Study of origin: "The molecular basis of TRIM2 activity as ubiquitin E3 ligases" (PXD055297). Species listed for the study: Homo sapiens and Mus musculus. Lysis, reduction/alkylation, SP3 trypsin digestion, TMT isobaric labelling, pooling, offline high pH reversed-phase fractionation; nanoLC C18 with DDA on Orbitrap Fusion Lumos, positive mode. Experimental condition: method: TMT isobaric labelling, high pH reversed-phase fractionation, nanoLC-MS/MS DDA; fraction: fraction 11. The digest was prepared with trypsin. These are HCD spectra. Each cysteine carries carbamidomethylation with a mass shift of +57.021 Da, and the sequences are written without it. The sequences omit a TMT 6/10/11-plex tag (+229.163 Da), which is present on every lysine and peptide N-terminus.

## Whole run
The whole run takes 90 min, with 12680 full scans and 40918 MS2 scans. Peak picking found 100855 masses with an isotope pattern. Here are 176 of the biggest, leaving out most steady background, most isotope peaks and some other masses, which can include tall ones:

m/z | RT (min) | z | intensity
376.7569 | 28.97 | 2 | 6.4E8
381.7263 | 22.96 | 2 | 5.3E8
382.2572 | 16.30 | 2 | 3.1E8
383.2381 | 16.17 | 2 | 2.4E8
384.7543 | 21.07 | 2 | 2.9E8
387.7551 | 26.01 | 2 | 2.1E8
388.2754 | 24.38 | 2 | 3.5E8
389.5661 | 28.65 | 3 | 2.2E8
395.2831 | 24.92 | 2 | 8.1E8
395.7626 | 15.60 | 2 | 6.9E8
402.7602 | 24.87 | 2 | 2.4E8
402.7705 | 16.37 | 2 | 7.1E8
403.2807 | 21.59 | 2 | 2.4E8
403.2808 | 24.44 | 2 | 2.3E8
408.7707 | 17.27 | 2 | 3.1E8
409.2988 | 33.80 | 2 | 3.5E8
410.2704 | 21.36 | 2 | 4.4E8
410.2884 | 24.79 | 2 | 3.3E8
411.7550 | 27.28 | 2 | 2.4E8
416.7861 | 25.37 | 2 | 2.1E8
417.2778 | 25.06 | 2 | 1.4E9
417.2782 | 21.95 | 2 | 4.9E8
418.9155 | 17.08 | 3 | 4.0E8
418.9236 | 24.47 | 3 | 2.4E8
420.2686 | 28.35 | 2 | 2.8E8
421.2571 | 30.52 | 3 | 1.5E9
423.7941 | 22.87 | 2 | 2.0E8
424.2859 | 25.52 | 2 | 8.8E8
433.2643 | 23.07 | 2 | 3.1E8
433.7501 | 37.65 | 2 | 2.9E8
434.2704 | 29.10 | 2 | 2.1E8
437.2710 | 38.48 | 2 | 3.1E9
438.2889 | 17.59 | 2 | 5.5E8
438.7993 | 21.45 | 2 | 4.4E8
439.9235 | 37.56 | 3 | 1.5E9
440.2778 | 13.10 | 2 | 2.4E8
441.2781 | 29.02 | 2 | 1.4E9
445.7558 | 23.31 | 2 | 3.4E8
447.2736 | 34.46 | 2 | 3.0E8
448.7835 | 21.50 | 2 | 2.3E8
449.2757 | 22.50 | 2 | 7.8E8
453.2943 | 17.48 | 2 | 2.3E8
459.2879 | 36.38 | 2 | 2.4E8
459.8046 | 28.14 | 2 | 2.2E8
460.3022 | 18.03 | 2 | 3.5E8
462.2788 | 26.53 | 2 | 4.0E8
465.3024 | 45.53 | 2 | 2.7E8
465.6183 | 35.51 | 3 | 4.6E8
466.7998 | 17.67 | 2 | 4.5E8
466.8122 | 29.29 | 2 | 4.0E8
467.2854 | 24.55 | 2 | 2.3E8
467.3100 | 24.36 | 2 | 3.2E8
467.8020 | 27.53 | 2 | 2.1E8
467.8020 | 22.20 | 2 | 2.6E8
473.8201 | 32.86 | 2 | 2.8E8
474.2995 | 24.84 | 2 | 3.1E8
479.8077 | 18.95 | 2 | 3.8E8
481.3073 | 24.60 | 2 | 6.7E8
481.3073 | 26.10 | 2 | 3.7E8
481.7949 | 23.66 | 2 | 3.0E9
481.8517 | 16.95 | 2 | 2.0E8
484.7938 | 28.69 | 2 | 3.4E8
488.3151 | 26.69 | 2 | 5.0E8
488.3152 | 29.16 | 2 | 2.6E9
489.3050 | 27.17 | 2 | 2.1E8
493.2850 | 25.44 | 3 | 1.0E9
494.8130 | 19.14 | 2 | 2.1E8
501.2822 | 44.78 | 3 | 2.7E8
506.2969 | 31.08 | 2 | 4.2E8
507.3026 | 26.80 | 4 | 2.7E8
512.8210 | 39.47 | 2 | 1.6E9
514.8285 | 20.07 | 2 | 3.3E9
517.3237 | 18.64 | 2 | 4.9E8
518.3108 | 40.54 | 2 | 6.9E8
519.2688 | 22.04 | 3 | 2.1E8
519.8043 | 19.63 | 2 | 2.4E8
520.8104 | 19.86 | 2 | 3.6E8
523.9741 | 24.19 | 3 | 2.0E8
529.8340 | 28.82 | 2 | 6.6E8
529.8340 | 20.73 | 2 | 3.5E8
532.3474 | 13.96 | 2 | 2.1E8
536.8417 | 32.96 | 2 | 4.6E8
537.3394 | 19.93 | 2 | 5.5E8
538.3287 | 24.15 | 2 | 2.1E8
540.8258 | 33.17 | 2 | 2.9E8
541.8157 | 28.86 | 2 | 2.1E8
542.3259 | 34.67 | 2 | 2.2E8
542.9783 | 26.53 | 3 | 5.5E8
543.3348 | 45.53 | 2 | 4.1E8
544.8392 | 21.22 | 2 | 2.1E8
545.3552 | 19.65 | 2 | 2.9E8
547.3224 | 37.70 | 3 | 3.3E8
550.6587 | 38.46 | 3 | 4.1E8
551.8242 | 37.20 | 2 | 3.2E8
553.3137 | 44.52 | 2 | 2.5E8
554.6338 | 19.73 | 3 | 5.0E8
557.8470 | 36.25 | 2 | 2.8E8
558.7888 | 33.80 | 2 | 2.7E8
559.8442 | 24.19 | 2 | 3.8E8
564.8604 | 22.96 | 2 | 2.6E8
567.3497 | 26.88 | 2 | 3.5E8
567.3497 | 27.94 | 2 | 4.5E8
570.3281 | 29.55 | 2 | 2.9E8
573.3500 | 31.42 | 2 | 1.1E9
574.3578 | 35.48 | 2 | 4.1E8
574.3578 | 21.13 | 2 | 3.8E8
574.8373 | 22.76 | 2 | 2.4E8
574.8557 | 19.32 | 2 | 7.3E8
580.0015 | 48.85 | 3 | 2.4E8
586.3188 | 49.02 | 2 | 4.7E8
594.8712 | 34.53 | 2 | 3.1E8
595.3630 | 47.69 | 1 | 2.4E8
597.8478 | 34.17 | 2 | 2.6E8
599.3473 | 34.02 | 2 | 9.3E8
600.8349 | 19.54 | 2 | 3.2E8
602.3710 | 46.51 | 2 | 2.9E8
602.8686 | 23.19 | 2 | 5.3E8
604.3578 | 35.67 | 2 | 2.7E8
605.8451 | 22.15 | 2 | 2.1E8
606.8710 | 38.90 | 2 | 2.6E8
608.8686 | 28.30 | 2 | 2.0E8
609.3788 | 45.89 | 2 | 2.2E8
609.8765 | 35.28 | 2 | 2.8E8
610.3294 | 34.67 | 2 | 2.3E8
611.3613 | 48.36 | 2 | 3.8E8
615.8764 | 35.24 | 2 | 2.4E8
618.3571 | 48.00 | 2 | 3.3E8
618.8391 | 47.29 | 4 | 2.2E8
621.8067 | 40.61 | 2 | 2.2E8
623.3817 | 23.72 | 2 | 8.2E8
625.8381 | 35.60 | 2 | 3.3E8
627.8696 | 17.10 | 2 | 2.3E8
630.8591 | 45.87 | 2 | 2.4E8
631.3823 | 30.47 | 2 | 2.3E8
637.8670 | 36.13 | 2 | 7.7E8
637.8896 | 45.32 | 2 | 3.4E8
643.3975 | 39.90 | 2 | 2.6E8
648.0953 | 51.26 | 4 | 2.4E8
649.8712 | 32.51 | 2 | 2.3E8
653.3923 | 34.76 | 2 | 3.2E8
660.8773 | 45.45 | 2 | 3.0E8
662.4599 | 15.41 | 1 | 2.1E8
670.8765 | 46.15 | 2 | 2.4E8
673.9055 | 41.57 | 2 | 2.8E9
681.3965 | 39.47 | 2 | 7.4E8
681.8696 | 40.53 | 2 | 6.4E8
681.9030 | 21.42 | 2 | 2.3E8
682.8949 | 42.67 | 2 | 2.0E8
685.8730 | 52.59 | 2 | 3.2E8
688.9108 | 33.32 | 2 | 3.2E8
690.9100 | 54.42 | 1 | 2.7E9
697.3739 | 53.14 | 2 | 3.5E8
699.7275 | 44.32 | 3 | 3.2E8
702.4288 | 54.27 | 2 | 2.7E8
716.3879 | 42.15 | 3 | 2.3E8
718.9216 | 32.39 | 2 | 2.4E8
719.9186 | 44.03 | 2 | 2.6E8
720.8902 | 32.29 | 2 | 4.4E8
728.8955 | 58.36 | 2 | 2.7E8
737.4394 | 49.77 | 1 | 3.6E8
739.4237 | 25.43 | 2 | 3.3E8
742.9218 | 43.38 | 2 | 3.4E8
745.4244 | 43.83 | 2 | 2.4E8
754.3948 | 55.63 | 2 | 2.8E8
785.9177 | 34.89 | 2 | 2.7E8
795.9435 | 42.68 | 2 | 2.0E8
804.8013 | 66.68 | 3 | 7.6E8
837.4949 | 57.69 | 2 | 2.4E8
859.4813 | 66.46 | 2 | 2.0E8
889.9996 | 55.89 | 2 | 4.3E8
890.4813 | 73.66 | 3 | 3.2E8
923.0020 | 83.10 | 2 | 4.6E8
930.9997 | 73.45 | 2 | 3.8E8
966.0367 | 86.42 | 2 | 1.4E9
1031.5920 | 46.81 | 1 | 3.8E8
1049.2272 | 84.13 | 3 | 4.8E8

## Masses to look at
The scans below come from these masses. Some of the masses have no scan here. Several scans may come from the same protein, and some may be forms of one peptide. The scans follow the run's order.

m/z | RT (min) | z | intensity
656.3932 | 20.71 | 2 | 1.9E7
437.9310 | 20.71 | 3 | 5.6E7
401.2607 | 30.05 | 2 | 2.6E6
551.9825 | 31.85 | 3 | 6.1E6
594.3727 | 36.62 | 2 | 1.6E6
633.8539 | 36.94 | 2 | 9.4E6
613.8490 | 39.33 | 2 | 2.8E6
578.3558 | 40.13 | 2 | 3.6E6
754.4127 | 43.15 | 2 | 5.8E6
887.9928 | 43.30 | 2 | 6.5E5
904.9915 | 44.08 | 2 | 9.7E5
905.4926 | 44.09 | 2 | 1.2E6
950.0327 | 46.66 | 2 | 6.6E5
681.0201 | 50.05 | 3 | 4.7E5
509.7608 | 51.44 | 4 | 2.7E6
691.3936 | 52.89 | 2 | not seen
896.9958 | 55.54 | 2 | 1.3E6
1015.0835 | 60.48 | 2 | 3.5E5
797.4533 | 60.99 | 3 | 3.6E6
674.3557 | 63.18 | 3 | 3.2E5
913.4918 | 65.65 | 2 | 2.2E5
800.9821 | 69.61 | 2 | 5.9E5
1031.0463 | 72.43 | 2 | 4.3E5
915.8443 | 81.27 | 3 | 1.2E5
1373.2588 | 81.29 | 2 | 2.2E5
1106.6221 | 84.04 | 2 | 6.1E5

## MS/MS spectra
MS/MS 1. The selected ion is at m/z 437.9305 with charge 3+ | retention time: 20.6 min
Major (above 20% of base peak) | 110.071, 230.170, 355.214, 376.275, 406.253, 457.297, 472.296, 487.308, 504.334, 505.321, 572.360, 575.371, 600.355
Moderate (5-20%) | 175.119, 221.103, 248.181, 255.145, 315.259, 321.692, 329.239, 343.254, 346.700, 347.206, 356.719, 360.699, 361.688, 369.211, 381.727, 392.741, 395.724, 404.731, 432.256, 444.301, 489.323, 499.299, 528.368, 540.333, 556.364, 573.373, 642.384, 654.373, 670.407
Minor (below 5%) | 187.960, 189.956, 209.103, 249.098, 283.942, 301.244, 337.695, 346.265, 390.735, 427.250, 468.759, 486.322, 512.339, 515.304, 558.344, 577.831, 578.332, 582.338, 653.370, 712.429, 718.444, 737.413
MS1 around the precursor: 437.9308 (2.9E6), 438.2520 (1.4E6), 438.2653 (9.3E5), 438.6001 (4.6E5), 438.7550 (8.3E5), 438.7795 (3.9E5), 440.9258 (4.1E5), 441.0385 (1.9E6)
Call: LEQHAQK, 99%
Labelled peaks:
110.071  immonium H
209.103  internal-HA
230.170  intact tag
315.259  a1
343.254  b1
356.719  y4^2+
360.699  b4-NH3^2+
369.211  b4^2+
376.275  y1
395.724  b5-H2O^2+
404.731  b5^2+
432.256  prec-NH3^3+
444.301  a2
468.759  b6^2+
472.296  b2
486.322  y2-H2O
487.308  y2-NH3
504.334  y2
558.344  y3-NH3
572.360  a3
575.371  y3
600.355  b3
712.429  y4
737.413  b4

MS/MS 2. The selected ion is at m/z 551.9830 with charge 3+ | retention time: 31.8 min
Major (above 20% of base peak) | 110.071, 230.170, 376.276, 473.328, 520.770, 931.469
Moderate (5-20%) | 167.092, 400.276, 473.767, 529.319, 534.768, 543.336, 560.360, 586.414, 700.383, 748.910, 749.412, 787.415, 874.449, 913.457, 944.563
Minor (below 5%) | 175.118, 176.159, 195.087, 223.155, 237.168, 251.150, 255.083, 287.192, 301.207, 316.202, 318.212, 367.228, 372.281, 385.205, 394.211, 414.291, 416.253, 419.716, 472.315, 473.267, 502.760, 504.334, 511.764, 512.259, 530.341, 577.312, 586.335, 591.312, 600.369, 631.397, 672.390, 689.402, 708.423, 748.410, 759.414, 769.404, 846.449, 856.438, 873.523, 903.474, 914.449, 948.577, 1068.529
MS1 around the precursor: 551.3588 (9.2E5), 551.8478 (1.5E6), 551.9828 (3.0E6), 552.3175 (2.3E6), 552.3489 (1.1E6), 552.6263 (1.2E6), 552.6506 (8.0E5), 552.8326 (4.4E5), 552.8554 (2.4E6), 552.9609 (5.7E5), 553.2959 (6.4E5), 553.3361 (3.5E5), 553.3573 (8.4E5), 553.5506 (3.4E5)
Call: GIEGNSSGHLPK, 99%
Labelled peaks:
110.071  immonium H
167.092  internal-GH-CO
195.087  internal-GH
223.155  internal-HL-CO
230.170  intact tag
237.168  y2^2+
251.150  internal-HL
287.192  b1
372.281  a2
376.276  y1
400.276  b2
473.328  y2
529.319  b3
534.768  b9^2+
586.335  b4
586.414  y3
591.312  b10^2+
672.390  a5
700.383  b5
769.404  b6-H2O
787.415  b6
846.449  a7
856.438  b7-H2O
874.449  b7
903.474  a8
913.457  b8-H2O
914.449  b8-NH3
931.469  b8
1068.529  b9

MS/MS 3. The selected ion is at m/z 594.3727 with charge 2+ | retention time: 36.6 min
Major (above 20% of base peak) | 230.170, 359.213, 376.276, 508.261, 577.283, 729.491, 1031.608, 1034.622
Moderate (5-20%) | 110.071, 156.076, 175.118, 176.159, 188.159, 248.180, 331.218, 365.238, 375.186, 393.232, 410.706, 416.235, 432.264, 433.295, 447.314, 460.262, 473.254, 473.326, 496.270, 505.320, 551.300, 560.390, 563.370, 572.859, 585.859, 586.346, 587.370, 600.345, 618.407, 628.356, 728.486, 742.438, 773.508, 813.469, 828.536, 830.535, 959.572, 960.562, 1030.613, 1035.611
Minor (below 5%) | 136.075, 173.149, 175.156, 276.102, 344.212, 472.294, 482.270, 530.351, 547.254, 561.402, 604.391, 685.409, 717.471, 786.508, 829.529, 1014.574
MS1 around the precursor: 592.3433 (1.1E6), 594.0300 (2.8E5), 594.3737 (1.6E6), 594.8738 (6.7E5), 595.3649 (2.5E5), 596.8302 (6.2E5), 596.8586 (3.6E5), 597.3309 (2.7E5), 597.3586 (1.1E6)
Call: ETPALAK, 95%
Labelled peaks:
230.170  intact tag
331.218  a1
359.213  b1
376.276  y1
432.264  a2
447.314  y2
460.262  b2
560.390  y3
585.859  prec-NH3^2+
628.356  b4
728.486  y5
829.529  y6

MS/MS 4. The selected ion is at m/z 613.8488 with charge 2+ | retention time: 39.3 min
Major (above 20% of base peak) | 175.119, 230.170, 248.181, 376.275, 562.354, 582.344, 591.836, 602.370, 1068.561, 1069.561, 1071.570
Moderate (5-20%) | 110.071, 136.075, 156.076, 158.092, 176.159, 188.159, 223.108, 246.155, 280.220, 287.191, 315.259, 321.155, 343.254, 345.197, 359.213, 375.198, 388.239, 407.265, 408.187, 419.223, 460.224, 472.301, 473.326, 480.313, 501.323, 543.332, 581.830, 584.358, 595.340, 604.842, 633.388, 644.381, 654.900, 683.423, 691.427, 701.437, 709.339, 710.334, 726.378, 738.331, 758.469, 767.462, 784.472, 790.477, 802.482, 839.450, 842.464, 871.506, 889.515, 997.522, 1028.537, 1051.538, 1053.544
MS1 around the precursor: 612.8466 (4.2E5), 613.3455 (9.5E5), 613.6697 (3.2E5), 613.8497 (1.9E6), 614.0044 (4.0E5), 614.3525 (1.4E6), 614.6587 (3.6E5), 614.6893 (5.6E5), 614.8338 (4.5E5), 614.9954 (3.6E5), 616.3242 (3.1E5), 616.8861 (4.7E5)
Call: GTLTVTSYR, 99%
Labelled peaks:
136.075  immonium Y
158.092  y1-NH3
175.119  y1
230.170  intact tag
287.191  b1
321.155  y2-NH3
388.239  b2
408.187  y3-NH3
473.326  a3
501.323  b3
584.358  b4-H2O
602.370  b4
604.842  prec-H2O^2+
683.423  b5-H2O
701.437  b5
726.378  y6
784.472  b6-H2O
802.482  b6
871.506  b7-H2O
889.515  b7

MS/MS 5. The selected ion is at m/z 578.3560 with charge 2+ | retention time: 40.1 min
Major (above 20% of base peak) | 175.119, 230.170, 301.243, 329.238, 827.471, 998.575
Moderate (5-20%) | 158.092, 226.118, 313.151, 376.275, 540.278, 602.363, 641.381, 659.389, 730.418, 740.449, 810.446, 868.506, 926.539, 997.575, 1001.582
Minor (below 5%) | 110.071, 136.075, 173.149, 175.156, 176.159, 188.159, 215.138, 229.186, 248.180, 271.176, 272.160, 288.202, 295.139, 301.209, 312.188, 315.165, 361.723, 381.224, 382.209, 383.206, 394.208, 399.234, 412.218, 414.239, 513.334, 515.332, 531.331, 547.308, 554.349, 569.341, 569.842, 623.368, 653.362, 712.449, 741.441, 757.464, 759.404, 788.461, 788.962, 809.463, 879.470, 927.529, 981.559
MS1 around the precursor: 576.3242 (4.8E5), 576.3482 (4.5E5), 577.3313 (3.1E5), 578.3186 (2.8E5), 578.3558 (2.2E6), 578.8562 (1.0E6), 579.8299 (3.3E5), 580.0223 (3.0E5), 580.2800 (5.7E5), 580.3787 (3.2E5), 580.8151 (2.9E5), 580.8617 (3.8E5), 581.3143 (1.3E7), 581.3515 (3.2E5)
Call: VPQSVQIR, 99%
Labelled peaks:
158.092  y1-NH3
175.119  y1
226.118  internal-PQ
230.170  intact tag
271.176  y2-NH3
288.202  y2
295.139  internal-PQS-H2O
301.243  a1
313.151  internal-PQS
315.165  internal-QSV
329.238  b1
399.234  y3-NH3
412.218  internal-PQSV
414.239  y7^2+
515.332  y4
540.278  internal-PQSVQ
554.349  b3
569.842  prec-NH3^2+
602.363  y5
623.368  b4-H2O
641.381  b4
653.362  internal-PQSVQI
712.449  a5
730.418  y6
740.449  b5
809.463  y7-H2O
810.446  y7-NH3
827.471  y7
868.506  b6

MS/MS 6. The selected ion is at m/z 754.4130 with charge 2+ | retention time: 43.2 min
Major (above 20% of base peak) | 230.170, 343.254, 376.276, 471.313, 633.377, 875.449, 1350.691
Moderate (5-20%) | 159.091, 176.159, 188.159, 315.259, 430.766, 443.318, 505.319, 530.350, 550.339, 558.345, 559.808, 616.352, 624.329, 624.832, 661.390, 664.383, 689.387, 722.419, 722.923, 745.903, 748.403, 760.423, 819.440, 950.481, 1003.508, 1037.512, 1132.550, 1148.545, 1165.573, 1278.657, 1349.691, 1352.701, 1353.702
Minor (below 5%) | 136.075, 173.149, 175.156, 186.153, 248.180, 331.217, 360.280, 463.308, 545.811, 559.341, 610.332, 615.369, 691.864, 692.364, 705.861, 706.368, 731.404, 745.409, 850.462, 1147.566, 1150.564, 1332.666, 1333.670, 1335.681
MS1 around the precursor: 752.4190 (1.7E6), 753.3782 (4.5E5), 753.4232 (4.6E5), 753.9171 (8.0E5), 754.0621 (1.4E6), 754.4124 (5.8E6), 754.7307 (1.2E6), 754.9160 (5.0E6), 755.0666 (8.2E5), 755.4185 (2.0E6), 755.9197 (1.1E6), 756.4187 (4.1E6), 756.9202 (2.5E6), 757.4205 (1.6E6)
Call: LQSMADQEK, 99%
Labelled peaks:
230.170  intact tag
315.259  a1
343.254  b1
376.276  y1
443.318  a2
471.313  b2
505.319  y2
530.350  a3
558.345  b3
615.369  y3-H2O
616.352  y3-NH3
633.377  y3
661.390  a4
689.387  b4
745.409  prec-H2O^2+
745.903  prec-NH3^2+
748.403  y4
760.423  b5
819.440  y5
875.449  b6
950.481  y6
1003.508  b7
1037.512  y7
1132.550  b8
1147.566  y8-H2O
1148.545  y8-NH3
1165.573  y8

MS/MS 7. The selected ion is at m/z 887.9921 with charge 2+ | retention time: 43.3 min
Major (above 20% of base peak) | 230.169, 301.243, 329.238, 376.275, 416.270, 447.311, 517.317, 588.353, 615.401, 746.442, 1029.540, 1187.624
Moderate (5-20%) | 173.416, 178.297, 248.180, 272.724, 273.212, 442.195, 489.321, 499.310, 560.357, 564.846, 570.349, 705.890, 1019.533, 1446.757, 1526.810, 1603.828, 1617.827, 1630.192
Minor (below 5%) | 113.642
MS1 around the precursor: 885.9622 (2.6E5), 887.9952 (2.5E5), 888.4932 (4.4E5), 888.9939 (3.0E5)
Call: VSTAPAGTDMPAAK, 99%
Labelled peaks:
230.169  intact tag
301.243  a1
329.238  b1
376.275  y1
416.270  b2
442.195  internal-PAGTD
447.311  y2
489.321  a3
499.310  b3-H2O
517.317  b3
560.357  a4
570.349  b4-H2O
588.353  b4
615.401  y4
746.442  y5
1019.533  y8
1029.540  b9
1187.624  y10

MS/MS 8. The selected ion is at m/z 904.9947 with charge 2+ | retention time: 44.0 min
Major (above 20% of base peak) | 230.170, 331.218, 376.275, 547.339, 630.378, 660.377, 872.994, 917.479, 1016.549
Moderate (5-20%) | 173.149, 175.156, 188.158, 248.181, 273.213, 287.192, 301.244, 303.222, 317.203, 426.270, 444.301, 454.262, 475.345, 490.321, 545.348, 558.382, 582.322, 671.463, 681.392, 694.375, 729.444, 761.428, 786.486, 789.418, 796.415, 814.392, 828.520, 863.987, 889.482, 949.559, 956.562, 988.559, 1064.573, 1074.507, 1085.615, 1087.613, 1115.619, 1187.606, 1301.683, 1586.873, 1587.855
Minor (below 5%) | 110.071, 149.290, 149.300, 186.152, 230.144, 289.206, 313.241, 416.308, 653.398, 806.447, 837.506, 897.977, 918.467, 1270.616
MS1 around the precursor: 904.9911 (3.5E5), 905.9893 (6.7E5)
Call: TLTDEQVVM(+15.99)GNK, 99%
Labelled peaks:
230.170  intact tag
303.222  a1
331.218  b1
376.275  y1
416.308  a2
444.301  b2
490.321  y2
545.348  b3
547.339  y3
630.378  y4-CH4SO
660.377  b4
694.375  y4
729.444  y5-CH4SO
761.428  a5
789.418  b5
872.994  prec-CH4SO^2+
889.482  a6
917.479  b6
1016.549  b7
1085.615  y8-CH4SO
1087.613  a8
1115.619  b8
1301.683  y10-CH4SO

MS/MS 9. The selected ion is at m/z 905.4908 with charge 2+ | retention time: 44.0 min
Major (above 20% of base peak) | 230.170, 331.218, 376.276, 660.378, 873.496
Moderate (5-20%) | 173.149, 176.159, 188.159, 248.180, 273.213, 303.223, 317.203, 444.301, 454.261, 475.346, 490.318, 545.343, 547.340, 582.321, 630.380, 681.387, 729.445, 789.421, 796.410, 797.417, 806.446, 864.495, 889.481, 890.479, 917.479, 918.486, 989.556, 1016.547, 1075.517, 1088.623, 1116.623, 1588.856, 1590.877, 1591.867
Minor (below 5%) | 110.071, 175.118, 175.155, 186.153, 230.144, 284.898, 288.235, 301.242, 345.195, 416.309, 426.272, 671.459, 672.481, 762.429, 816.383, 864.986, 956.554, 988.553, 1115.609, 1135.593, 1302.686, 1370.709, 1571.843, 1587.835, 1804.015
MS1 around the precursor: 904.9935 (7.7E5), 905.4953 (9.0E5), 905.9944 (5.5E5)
Call: TLTDEQVVM(+15.99)GNK via the M+1 peak, 90%
Labelled peaks:
230.170  intact tag
303.223  a1
331.218  b1
376.276  y1
416.309  a2
444.301  b2
490.318  y2
547.340  y3
630.380  y4-CH4SO
660.378  b4
729.445  y5-CH4SO
789.421  b5
889.481  a6
890.479  a6 isotope
917.479  b6
918.486  b6 isotope
988.553  a7
989.556  a7 isotope
1016.547  b7
1115.609  b8

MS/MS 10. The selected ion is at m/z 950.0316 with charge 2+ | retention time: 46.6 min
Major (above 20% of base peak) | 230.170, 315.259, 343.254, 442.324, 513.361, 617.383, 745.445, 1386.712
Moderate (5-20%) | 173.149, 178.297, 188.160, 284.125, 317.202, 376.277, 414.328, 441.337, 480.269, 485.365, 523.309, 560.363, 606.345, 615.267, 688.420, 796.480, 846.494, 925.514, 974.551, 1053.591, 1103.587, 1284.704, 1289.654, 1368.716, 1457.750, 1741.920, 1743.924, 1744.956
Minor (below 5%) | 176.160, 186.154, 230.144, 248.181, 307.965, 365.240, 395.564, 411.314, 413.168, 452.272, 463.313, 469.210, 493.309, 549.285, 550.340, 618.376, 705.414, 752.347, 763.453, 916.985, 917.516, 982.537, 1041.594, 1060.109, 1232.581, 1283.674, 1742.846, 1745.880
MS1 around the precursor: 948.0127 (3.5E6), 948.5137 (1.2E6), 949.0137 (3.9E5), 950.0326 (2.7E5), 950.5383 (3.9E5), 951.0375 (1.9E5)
Call: LVAPGEEGATGAGPSK, 99%
Labelled peaks:
230.170  intact tag
284.125  internal-PGE
315.259  a1
343.254  b1
376.277  y1
413.168  internal-PGEE
414.328  a2
442.324  b2
463.313  y2
485.365  a3
513.361  b3
560.363  y3
617.383  y4
688.420  y5
745.445  y6
796.480  b6
846.494  y7
917.516  y8
925.514  b7
974.551  y9
982.537  b8
1053.591  b9
1103.587  y10
1289.654  y12
1368.716  y13-H2O
1386.712  y13
1457.750  y14

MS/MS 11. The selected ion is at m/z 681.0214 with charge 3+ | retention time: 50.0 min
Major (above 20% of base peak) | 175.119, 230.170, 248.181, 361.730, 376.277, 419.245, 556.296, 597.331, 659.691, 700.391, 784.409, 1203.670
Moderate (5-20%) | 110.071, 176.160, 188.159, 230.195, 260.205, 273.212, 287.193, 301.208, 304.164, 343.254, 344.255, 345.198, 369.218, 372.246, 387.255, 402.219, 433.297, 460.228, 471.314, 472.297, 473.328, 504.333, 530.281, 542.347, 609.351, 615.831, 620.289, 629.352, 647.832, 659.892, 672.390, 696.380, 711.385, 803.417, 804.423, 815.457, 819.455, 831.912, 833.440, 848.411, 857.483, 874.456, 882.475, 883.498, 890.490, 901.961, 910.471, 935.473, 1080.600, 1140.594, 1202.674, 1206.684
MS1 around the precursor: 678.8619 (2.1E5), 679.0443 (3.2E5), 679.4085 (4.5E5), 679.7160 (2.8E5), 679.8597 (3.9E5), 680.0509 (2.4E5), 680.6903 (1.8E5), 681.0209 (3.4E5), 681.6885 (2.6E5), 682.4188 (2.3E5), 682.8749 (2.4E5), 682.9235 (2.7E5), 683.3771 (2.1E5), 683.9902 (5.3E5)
Call: GM(+15.99)ADIDIQDDKW(+3.99)R, 90%
Labelled peaks:
175.119  y1
230.170  intact tag
287.193  b1
361.730  y3^2+
419.245  y4^2+
556.296  b4-CH4SO
597.331  y7^2+
620.289  b4
659.691  prec-CH4SO^3+
711.385  y9^2+
784.409  b6-CH4SO
804.423  y11^2+
848.411  b6
935.473  y5-NH3

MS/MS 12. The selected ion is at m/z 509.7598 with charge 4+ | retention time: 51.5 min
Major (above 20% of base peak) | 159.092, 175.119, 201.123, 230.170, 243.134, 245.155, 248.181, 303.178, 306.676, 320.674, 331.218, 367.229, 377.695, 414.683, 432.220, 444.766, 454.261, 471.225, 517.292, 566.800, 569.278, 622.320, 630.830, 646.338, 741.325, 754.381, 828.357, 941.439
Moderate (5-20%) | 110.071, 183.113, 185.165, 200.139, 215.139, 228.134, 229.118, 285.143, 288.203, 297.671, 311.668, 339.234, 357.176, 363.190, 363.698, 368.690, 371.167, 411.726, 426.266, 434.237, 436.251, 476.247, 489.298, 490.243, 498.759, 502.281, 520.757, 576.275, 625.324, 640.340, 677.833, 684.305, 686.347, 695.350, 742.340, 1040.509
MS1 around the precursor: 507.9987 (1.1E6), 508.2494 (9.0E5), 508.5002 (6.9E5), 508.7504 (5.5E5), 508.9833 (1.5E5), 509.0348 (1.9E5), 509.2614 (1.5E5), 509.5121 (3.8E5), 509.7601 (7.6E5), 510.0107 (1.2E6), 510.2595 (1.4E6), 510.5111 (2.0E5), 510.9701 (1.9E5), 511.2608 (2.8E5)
Call: HSWNLEVLSGDHEQR, 99%
Labelled peaks:
110.071  immonium H
159.092  immonium W
175.119  y1
183.113  internal-LS-H2O
200.139  internal-NL-CO
201.123  internal-LS
215.139  internal-LE-CO
228.134  internal-NL
229.118  internal-EV
230.170  intact tag
243.134  internal-LE
285.143  y4^2+
303.178  y2
311.668  b3-H2O^2+
320.674  b3^2+
339.234  a1
357.176  internal-NLE
367.229  b1
368.690  b4-H2O^2+
371.167  y6^2+
377.695  b4^2+
414.683  y7^2+
426.266  a2
432.220  y3
434.237  b5^2+
436.251  b2-H2O
454.261  b2
471.225  y8^2+
490.243  b6-NH3^2+
498.759  b6^2+
520.757  y9^2+
569.278  y4
576.275  y10-H2O^2+
640.340  b3
684.305  y5
741.325  y6
754.381  b4
828.357  y7
941.439  y8
1040.509  y9

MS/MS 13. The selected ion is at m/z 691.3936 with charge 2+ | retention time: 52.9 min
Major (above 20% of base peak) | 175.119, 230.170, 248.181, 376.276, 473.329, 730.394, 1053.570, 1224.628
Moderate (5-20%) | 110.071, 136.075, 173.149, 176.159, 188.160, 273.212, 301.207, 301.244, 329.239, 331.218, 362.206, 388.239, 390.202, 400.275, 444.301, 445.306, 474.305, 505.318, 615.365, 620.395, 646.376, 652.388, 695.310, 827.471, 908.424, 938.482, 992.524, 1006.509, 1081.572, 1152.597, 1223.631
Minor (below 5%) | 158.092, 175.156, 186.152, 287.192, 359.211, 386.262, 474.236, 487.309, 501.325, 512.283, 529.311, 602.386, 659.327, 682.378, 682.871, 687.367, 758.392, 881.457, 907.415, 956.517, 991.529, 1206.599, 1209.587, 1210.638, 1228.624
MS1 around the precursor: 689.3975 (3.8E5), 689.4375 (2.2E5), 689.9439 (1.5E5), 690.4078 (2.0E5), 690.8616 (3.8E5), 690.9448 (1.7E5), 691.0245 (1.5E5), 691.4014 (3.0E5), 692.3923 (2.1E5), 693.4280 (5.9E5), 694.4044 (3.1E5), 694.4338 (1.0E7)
Call: ASLNDFEK, 99%
Labelled peaks:
230.170  intact tag
273.212  a1
301.207  b1
376.276  y1
388.239  b2
473.329  a3
487.309  y2-H2O
501.325  b3
505.318  y2
615.365  b4
652.388  y3
682.871  prec-NH3^2+
730.394  b5
881.457  y5
1006.509  b7
1081.572  y7

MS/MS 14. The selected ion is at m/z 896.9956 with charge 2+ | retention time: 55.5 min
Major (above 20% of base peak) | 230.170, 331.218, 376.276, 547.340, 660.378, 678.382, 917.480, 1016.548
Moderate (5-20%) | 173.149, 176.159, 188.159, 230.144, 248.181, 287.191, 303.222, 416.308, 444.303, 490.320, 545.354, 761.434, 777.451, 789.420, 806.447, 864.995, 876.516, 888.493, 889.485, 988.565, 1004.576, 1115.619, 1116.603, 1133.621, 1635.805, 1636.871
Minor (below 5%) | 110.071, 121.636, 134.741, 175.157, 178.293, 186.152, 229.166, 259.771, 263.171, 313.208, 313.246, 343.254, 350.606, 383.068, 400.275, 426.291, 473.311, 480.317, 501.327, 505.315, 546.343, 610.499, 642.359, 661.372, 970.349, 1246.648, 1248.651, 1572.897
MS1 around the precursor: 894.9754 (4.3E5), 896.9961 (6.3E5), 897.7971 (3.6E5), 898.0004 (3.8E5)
Against scan 8, this peptide measures about 16.00 Da lighter. Recurring here: scan 8's b4, b5, b6, b7, b8, y1, y2 and y3. Shifted by that mass: scan 8's y4 to 678.382.
Call: TLTDEQVVMGNK, 99%
Labelled peaks:
230.170  intact tag
303.222  a1
331.218  b1
376.276  y1
416.308  a2
426.291  b2-H2O
444.303  b2
490.320  y2
545.354  b3
547.340  y3
660.378  b4
678.382  y4
777.451  y5
789.420  b5
876.516  y6
888.493  prec-NH3^2+
889.485  a6
917.480  b6
1004.576  y7
1016.548  b7
1115.619  b8
1116.603  y8-NH3
1133.621  y8
1246.648  b9
1248.651  y9

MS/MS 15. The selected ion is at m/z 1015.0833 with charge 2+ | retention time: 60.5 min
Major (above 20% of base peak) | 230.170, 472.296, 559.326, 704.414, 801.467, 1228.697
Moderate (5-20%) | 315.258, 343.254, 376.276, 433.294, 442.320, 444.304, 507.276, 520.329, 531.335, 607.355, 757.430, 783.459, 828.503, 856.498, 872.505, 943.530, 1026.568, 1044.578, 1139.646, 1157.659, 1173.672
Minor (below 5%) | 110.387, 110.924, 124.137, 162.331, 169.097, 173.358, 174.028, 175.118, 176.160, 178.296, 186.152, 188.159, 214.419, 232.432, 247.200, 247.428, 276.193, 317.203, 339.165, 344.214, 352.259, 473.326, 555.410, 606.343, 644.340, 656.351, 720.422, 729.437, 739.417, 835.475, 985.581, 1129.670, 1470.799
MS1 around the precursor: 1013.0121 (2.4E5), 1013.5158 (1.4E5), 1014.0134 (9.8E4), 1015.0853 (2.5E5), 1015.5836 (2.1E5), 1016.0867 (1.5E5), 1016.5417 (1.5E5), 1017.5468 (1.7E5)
Call: LESPTVSTLAPPSSGK, 99%
Labelled peaks:
169.097  internal-AP
230.170  intact tag
315.258  a1
343.254  b1
376.276  y1
433.294  y2
444.304  a2
472.296  b2
520.329  y3
531.335  a3
559.326  b3
607.355  y4
704.414  y5
729.437  a5
739.417  b5-H2O
757.430  b5
783.459  y6-H2O
801.467  y6
828.503  a6
856.498  b6
872.505  y7
943.530  b7
985.581  y8
1026.568  b8-H2O
1044.578  b8
1129.670  a9
1139.646  b9-H2O
1157.659  b9
1173.672  y10
1228.697  b10

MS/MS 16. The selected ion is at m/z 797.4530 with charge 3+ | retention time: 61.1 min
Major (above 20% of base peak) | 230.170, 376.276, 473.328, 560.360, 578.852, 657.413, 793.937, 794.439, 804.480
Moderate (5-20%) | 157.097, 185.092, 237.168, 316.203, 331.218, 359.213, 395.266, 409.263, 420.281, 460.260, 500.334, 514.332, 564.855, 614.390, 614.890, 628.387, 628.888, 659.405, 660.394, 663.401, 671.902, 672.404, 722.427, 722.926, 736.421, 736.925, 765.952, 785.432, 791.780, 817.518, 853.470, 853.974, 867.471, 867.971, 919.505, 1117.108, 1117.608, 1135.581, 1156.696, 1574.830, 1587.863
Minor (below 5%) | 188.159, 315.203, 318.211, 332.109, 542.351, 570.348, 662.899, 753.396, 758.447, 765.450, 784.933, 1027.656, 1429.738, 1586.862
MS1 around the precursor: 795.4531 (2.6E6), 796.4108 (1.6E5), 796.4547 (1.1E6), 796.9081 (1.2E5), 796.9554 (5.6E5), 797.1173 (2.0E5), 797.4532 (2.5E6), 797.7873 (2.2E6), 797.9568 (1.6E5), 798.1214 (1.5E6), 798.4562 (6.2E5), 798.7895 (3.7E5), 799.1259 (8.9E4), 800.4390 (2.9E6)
Call: ETKPIEVSEDFPSPK, 99%
Labelled peaks:
157.097  internal-PS-CO
185.092  internal-PS
230.170  intact tag
237.168  y2^2+
331.218  a1
332.109  internal-SED
359.213  b1
376.276  y1
409.263  b3^2+
460.260  b2
473.328  y2
514.332  b5^2+
542.351  y3-H2O
560.360  y3
578.852  b6^2+
628.387  b7^2+
628.888  b7^2+ isotope
657.413  y4
662.899  b8-H2O^2+
663.401  b8-H2O^2+ isotope
671.902  b8^2+
672.404  b8^2+ isotope
736.421  b9^2+
736.925  b9^2+ isotope
784.933  b10-H2O^2+
785.432  b10-H2O^2+ isotope
791.780  prec-NH3^3+
793.937  b10^2+
794.439  b10^2+ isotope
804.480  y5
817.518  b3
867.471  b11^2+
867.971  b11^2+ isotope
919.505  y6
1027.656  b5
1135.581  y8
1156.696  b6
1586.862  b10
1587.863  b10 isotope

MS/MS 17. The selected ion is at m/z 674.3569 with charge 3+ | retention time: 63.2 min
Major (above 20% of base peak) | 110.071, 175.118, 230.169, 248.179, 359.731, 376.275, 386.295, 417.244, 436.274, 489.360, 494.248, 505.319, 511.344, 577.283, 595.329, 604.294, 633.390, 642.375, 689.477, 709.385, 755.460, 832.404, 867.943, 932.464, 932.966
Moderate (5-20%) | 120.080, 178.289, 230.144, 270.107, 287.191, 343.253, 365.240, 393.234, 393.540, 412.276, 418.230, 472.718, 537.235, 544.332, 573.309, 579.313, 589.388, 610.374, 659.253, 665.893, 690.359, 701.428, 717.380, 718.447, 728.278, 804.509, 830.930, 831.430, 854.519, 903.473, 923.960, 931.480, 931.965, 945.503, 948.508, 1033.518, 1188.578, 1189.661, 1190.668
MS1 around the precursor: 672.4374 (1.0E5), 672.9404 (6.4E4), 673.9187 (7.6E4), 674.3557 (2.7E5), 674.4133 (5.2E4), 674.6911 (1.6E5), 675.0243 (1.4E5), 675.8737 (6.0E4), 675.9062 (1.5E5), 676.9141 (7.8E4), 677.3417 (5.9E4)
Call: GMADIDIQDDKWR, 99%
Labelled peaks:
175.118  y1
230.169  intact tag
287.191  b1
359.731  y3^2+
417.244  y4^2+
418.230  b2
595.329  y7^2+
604.294  b4
701.428  y3-NH3
709.385  y9^2+
717.380  b5
718.447  y3
830.930  b11^2+
831.430  b11^2+ isotope
832.404  b6
867.943  y12^2+
923.960  b12^2+
931.480  y5-NH3
945.503  b7
948.508  y5
1188.578  b9
1189.661  y7

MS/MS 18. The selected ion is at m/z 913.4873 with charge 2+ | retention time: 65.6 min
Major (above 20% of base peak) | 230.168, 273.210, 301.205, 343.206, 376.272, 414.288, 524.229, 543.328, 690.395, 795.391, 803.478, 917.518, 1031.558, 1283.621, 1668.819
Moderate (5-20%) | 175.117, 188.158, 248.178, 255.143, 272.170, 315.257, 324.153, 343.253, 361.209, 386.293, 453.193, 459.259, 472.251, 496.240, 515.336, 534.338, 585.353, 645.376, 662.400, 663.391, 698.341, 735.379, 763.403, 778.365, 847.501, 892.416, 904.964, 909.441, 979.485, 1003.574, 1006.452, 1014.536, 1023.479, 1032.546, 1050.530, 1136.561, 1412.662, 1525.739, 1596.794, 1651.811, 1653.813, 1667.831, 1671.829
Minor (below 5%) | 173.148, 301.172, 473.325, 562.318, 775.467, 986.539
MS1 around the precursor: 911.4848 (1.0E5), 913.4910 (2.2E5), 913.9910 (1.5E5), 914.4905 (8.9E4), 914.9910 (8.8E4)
Call: AIEFLNNPPEEAPR, 99%
Labelled peaks:
175.117  y1
230.168  intact tag
255.143  y2-NH3
272.170  y2
273.210  a1
301.205  b1
324.153  internal-PPE
343.206  y3
386.293  a2
414.288  b2
453.193  internal-PPEE
472.251  y4
515.336  a3
524.229  internal-PPEEA
543.328  b3
662.400  a4
690.395  b4
698.341  y6
778.365  y7-NH3
795.391  y7
803.478  b5
892.416  y8-NH3
904.964  prec-NH3^2+
909.441  y8
917.518  b6
1003.574  a7
1006.452  y9-NH3
1014.536  b7-NH3
1023.479  y9
1031.558  b7
1136.561  y10
1283.621  y11
1412.662  y12
1525.739  y13

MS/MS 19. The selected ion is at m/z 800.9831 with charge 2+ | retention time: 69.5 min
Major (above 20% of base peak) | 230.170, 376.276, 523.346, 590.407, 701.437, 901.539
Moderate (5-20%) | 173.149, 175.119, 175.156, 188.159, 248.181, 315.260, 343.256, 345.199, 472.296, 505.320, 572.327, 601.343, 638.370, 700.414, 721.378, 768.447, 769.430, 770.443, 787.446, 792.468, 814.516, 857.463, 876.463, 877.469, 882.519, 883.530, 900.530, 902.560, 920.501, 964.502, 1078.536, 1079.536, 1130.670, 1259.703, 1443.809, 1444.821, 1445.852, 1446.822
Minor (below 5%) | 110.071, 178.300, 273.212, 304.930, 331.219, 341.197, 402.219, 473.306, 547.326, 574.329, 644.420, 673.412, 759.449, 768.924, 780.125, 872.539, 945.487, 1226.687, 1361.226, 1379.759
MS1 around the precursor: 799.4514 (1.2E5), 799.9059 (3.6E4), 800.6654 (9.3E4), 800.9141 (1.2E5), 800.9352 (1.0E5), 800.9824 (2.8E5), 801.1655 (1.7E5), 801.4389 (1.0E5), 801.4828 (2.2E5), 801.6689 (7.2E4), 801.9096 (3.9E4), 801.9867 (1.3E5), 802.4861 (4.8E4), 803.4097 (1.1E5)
Call: IEEVSLPVEK, 99%
Labelled peaks:
230.170  intact tag
315.260  a1
343.256  b1
376.276  y1
472.296  b2
505.320  y2
601.343  b3
700.414  b4
701.437  y4
759.449  a5
769.430  b5-H2O
787.446  b5
792.468  prec-NH3^2+
814.516  y5
882.519  b6-H2O
883.530  y6-H2O
900.530  b6
901.539  y6

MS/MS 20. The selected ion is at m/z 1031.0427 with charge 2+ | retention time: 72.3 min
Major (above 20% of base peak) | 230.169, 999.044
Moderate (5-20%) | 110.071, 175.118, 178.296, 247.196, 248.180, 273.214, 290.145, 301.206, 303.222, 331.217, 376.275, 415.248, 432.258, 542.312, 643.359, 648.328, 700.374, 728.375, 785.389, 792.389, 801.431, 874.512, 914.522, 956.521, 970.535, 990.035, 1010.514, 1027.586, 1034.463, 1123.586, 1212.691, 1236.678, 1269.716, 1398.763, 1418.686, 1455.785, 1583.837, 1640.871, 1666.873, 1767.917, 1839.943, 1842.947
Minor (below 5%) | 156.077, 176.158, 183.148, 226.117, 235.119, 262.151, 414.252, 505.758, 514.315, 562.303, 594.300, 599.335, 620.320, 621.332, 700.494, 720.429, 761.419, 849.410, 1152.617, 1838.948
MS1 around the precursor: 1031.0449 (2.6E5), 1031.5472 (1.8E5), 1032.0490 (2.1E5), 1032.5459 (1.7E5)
Call: TM(+15.99)QGEGPQLLLSEAVSR, 99%
Labelled peaks:
175.118  y1
230.169  intact tag
262.151  y2
303.222  a1
331.217  b1
414.252  y4-H2O
432.258  y4
542.312  b3-CH4SO
599.335  b4-CH4SO
648.328  y6
728.375  b5-CH4SO
761.419  y7
792.389  b5
849.410  b6
874.512  y8
999.044  prec-CH4SO^2+
1010.514  b8-CH4SO
1212.691  y11
1236.678  b10-CH4SO
1269.716  y12
1398.763  y13
1455.785  y14
1583.837  y15
1666.873  y16-CH4SO
Probably co-isolated: ANLDGTILPIATCSDDR/2 at m/z 1031.03, with y2 290.145, b2 415.248, b4 643.359, b6 801.431, b7 914.522, y9 1034.463

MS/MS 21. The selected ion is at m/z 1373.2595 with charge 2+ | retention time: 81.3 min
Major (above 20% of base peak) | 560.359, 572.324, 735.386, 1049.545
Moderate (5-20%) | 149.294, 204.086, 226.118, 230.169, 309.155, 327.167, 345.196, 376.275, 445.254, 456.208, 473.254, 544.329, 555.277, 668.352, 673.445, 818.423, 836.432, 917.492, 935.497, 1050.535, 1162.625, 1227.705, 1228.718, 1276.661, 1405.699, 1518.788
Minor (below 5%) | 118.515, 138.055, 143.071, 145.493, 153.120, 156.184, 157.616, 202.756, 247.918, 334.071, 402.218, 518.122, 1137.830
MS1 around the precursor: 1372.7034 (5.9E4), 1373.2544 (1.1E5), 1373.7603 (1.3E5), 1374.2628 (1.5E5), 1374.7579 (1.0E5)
Call: DQVYTVNLNEIPQTEVIPSK, 99%
Labelled peaks:
226.118  internal-PQ
230.169  intact tag
309.155  internal-PQT-H2O
327.167  internal-PQT
345.196  b1
376.275  y1
445.254  a2
456.208  internal-PQTE
473.254  b2
544.329  a3
555.277  internal-PQTEV
560.359  y3
572.324  b3
673.445  y4
735.386  b4
818.423  b5-H2O
836.432  b5
917.492  b6-H2O
935.497  b6
1049.545  b7
1162.625  b8
1227.705  y9
1228.718  y9 isotope
1276.661  b9
1405.699  b10
1518.788  b11

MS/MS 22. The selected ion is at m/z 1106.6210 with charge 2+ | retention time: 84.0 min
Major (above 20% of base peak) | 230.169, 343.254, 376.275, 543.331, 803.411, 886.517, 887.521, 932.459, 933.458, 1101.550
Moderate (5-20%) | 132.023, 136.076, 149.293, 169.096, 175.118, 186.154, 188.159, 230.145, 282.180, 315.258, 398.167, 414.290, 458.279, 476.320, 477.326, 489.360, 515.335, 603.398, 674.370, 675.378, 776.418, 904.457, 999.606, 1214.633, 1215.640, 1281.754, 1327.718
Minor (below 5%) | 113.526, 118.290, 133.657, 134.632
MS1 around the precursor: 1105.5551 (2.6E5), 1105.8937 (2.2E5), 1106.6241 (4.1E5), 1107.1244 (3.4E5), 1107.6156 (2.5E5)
Call: LAEMEEPALLPGENIK, 99%
Labelled peaks:
169.096  internal-PA
230.169  intact tag
282.180  internal-PAL
315.258  a1
343.254  b1
376.275  y1
398.167  internal-PGEN
414.290  b2
489.360  y2
515.335  a3
543.331  b3
603.398  y3
674.370  b4
803.411  b5
886.517  y6
904.457  a6
932.459  b6
999.606  y7

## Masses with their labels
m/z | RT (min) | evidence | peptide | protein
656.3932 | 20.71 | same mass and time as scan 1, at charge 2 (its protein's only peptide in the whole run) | LEQHAQK | Use1 (rests on one peptide)
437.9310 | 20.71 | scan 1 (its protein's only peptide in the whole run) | LEQHAQK | Use1 (rests on one peptide)
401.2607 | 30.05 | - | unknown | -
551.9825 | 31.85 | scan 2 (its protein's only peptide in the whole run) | GIEGNSSGHLPK | Zc2hc1a (rests on one peptide)
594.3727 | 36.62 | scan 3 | ETPALAK | Arhgap21
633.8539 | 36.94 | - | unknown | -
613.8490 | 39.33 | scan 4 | GTLTVTSYR | Mtmr2
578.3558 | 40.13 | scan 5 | VPQSVQIR | Arhgap21
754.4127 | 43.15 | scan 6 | LQSMADQEK | Pycr2
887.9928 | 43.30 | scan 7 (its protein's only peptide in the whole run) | VSTAPAGTDMPAAK | Eed (rests on one peptide)
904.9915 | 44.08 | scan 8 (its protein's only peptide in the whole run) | TLTDEQVVM(+15.99)GNK | Vps8 (rests on one peptide)
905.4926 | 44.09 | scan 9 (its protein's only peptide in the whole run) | TLTDEQVVM(+15.99)GNK via the M+1 peak | Vps8 (rests on one peptide)
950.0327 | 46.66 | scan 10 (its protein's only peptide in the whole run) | LVAPGEEGATGAGPSK | Pex5 (rests on one peptide)
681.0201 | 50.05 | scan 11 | GM(+15.99)ADIDIQDDKW(+3.99)R | Arhgap21
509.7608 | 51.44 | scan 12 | HSWNLEVLSGDHEQR | Larp7
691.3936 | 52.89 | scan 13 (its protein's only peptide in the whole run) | ASLNDFEK | Mterf3 (rests on one peptide)
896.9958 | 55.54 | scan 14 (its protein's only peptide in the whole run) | TLTDEQVVMGNK | Vps8 (rests on one peptide)
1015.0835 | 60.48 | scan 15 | LESPTVSTLAPPSSGK | Pycr2
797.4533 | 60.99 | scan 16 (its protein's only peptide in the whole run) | ETKPIEVSEDFPSPK | Dpy19l3 (rests on one peptide)
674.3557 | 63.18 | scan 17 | GMADIDIQDDKWR | Arhgap21
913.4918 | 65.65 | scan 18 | AIEFLNNPPEEAPR | Larp7
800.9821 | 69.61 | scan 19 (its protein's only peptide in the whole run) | IEEVSLPVEK | Prmt3 (rests on one peptide)
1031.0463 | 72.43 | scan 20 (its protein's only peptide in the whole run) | TM(+15.99)QGEGPQLLLSEAVSR | Bag6 (rests on one peptide)
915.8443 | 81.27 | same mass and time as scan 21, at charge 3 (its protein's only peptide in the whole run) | DQVYTVNLNEIPQTEVIPSK | Sema6d (rests on one peptide)
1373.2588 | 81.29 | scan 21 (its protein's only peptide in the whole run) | DQVYTVNLNEIPQTEVIPSK | Sema6d (rests on one peptide)
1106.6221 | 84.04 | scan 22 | LAEMEEPALLPGENIK | Mtmr2

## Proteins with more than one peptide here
- Scans 3, 5, 11 and 17: 3 peptides of Rho GTPase-activating protein 21 (Arhgap21, Q6DFV3). These scans cover residues 442-449, 1196-1208 and 1713-1719 of its 1945 residues.
- Scans 4 and 22: 2 peptides of Phosphatidylinositol-3,5-bisphosphate 3-phosphatase MTMR2 (Mtmr2, Q9Z2D1). These scans cover residues 70-85 and 103-111 of its 643 residues.
- Scans 6 and 15: 2 peptides of Pyrroline-5-carboxylate reductase 2 (Pycr2, Q922Q4). These scans cover residues 268-276 and 292-307 of its 320 residues.
- Scans 12 and 18: 2 peptides of La-related protein 7 (Larp7, Q05CL8). These scans cover residues 176-189 and 505-519 of its 570 residues.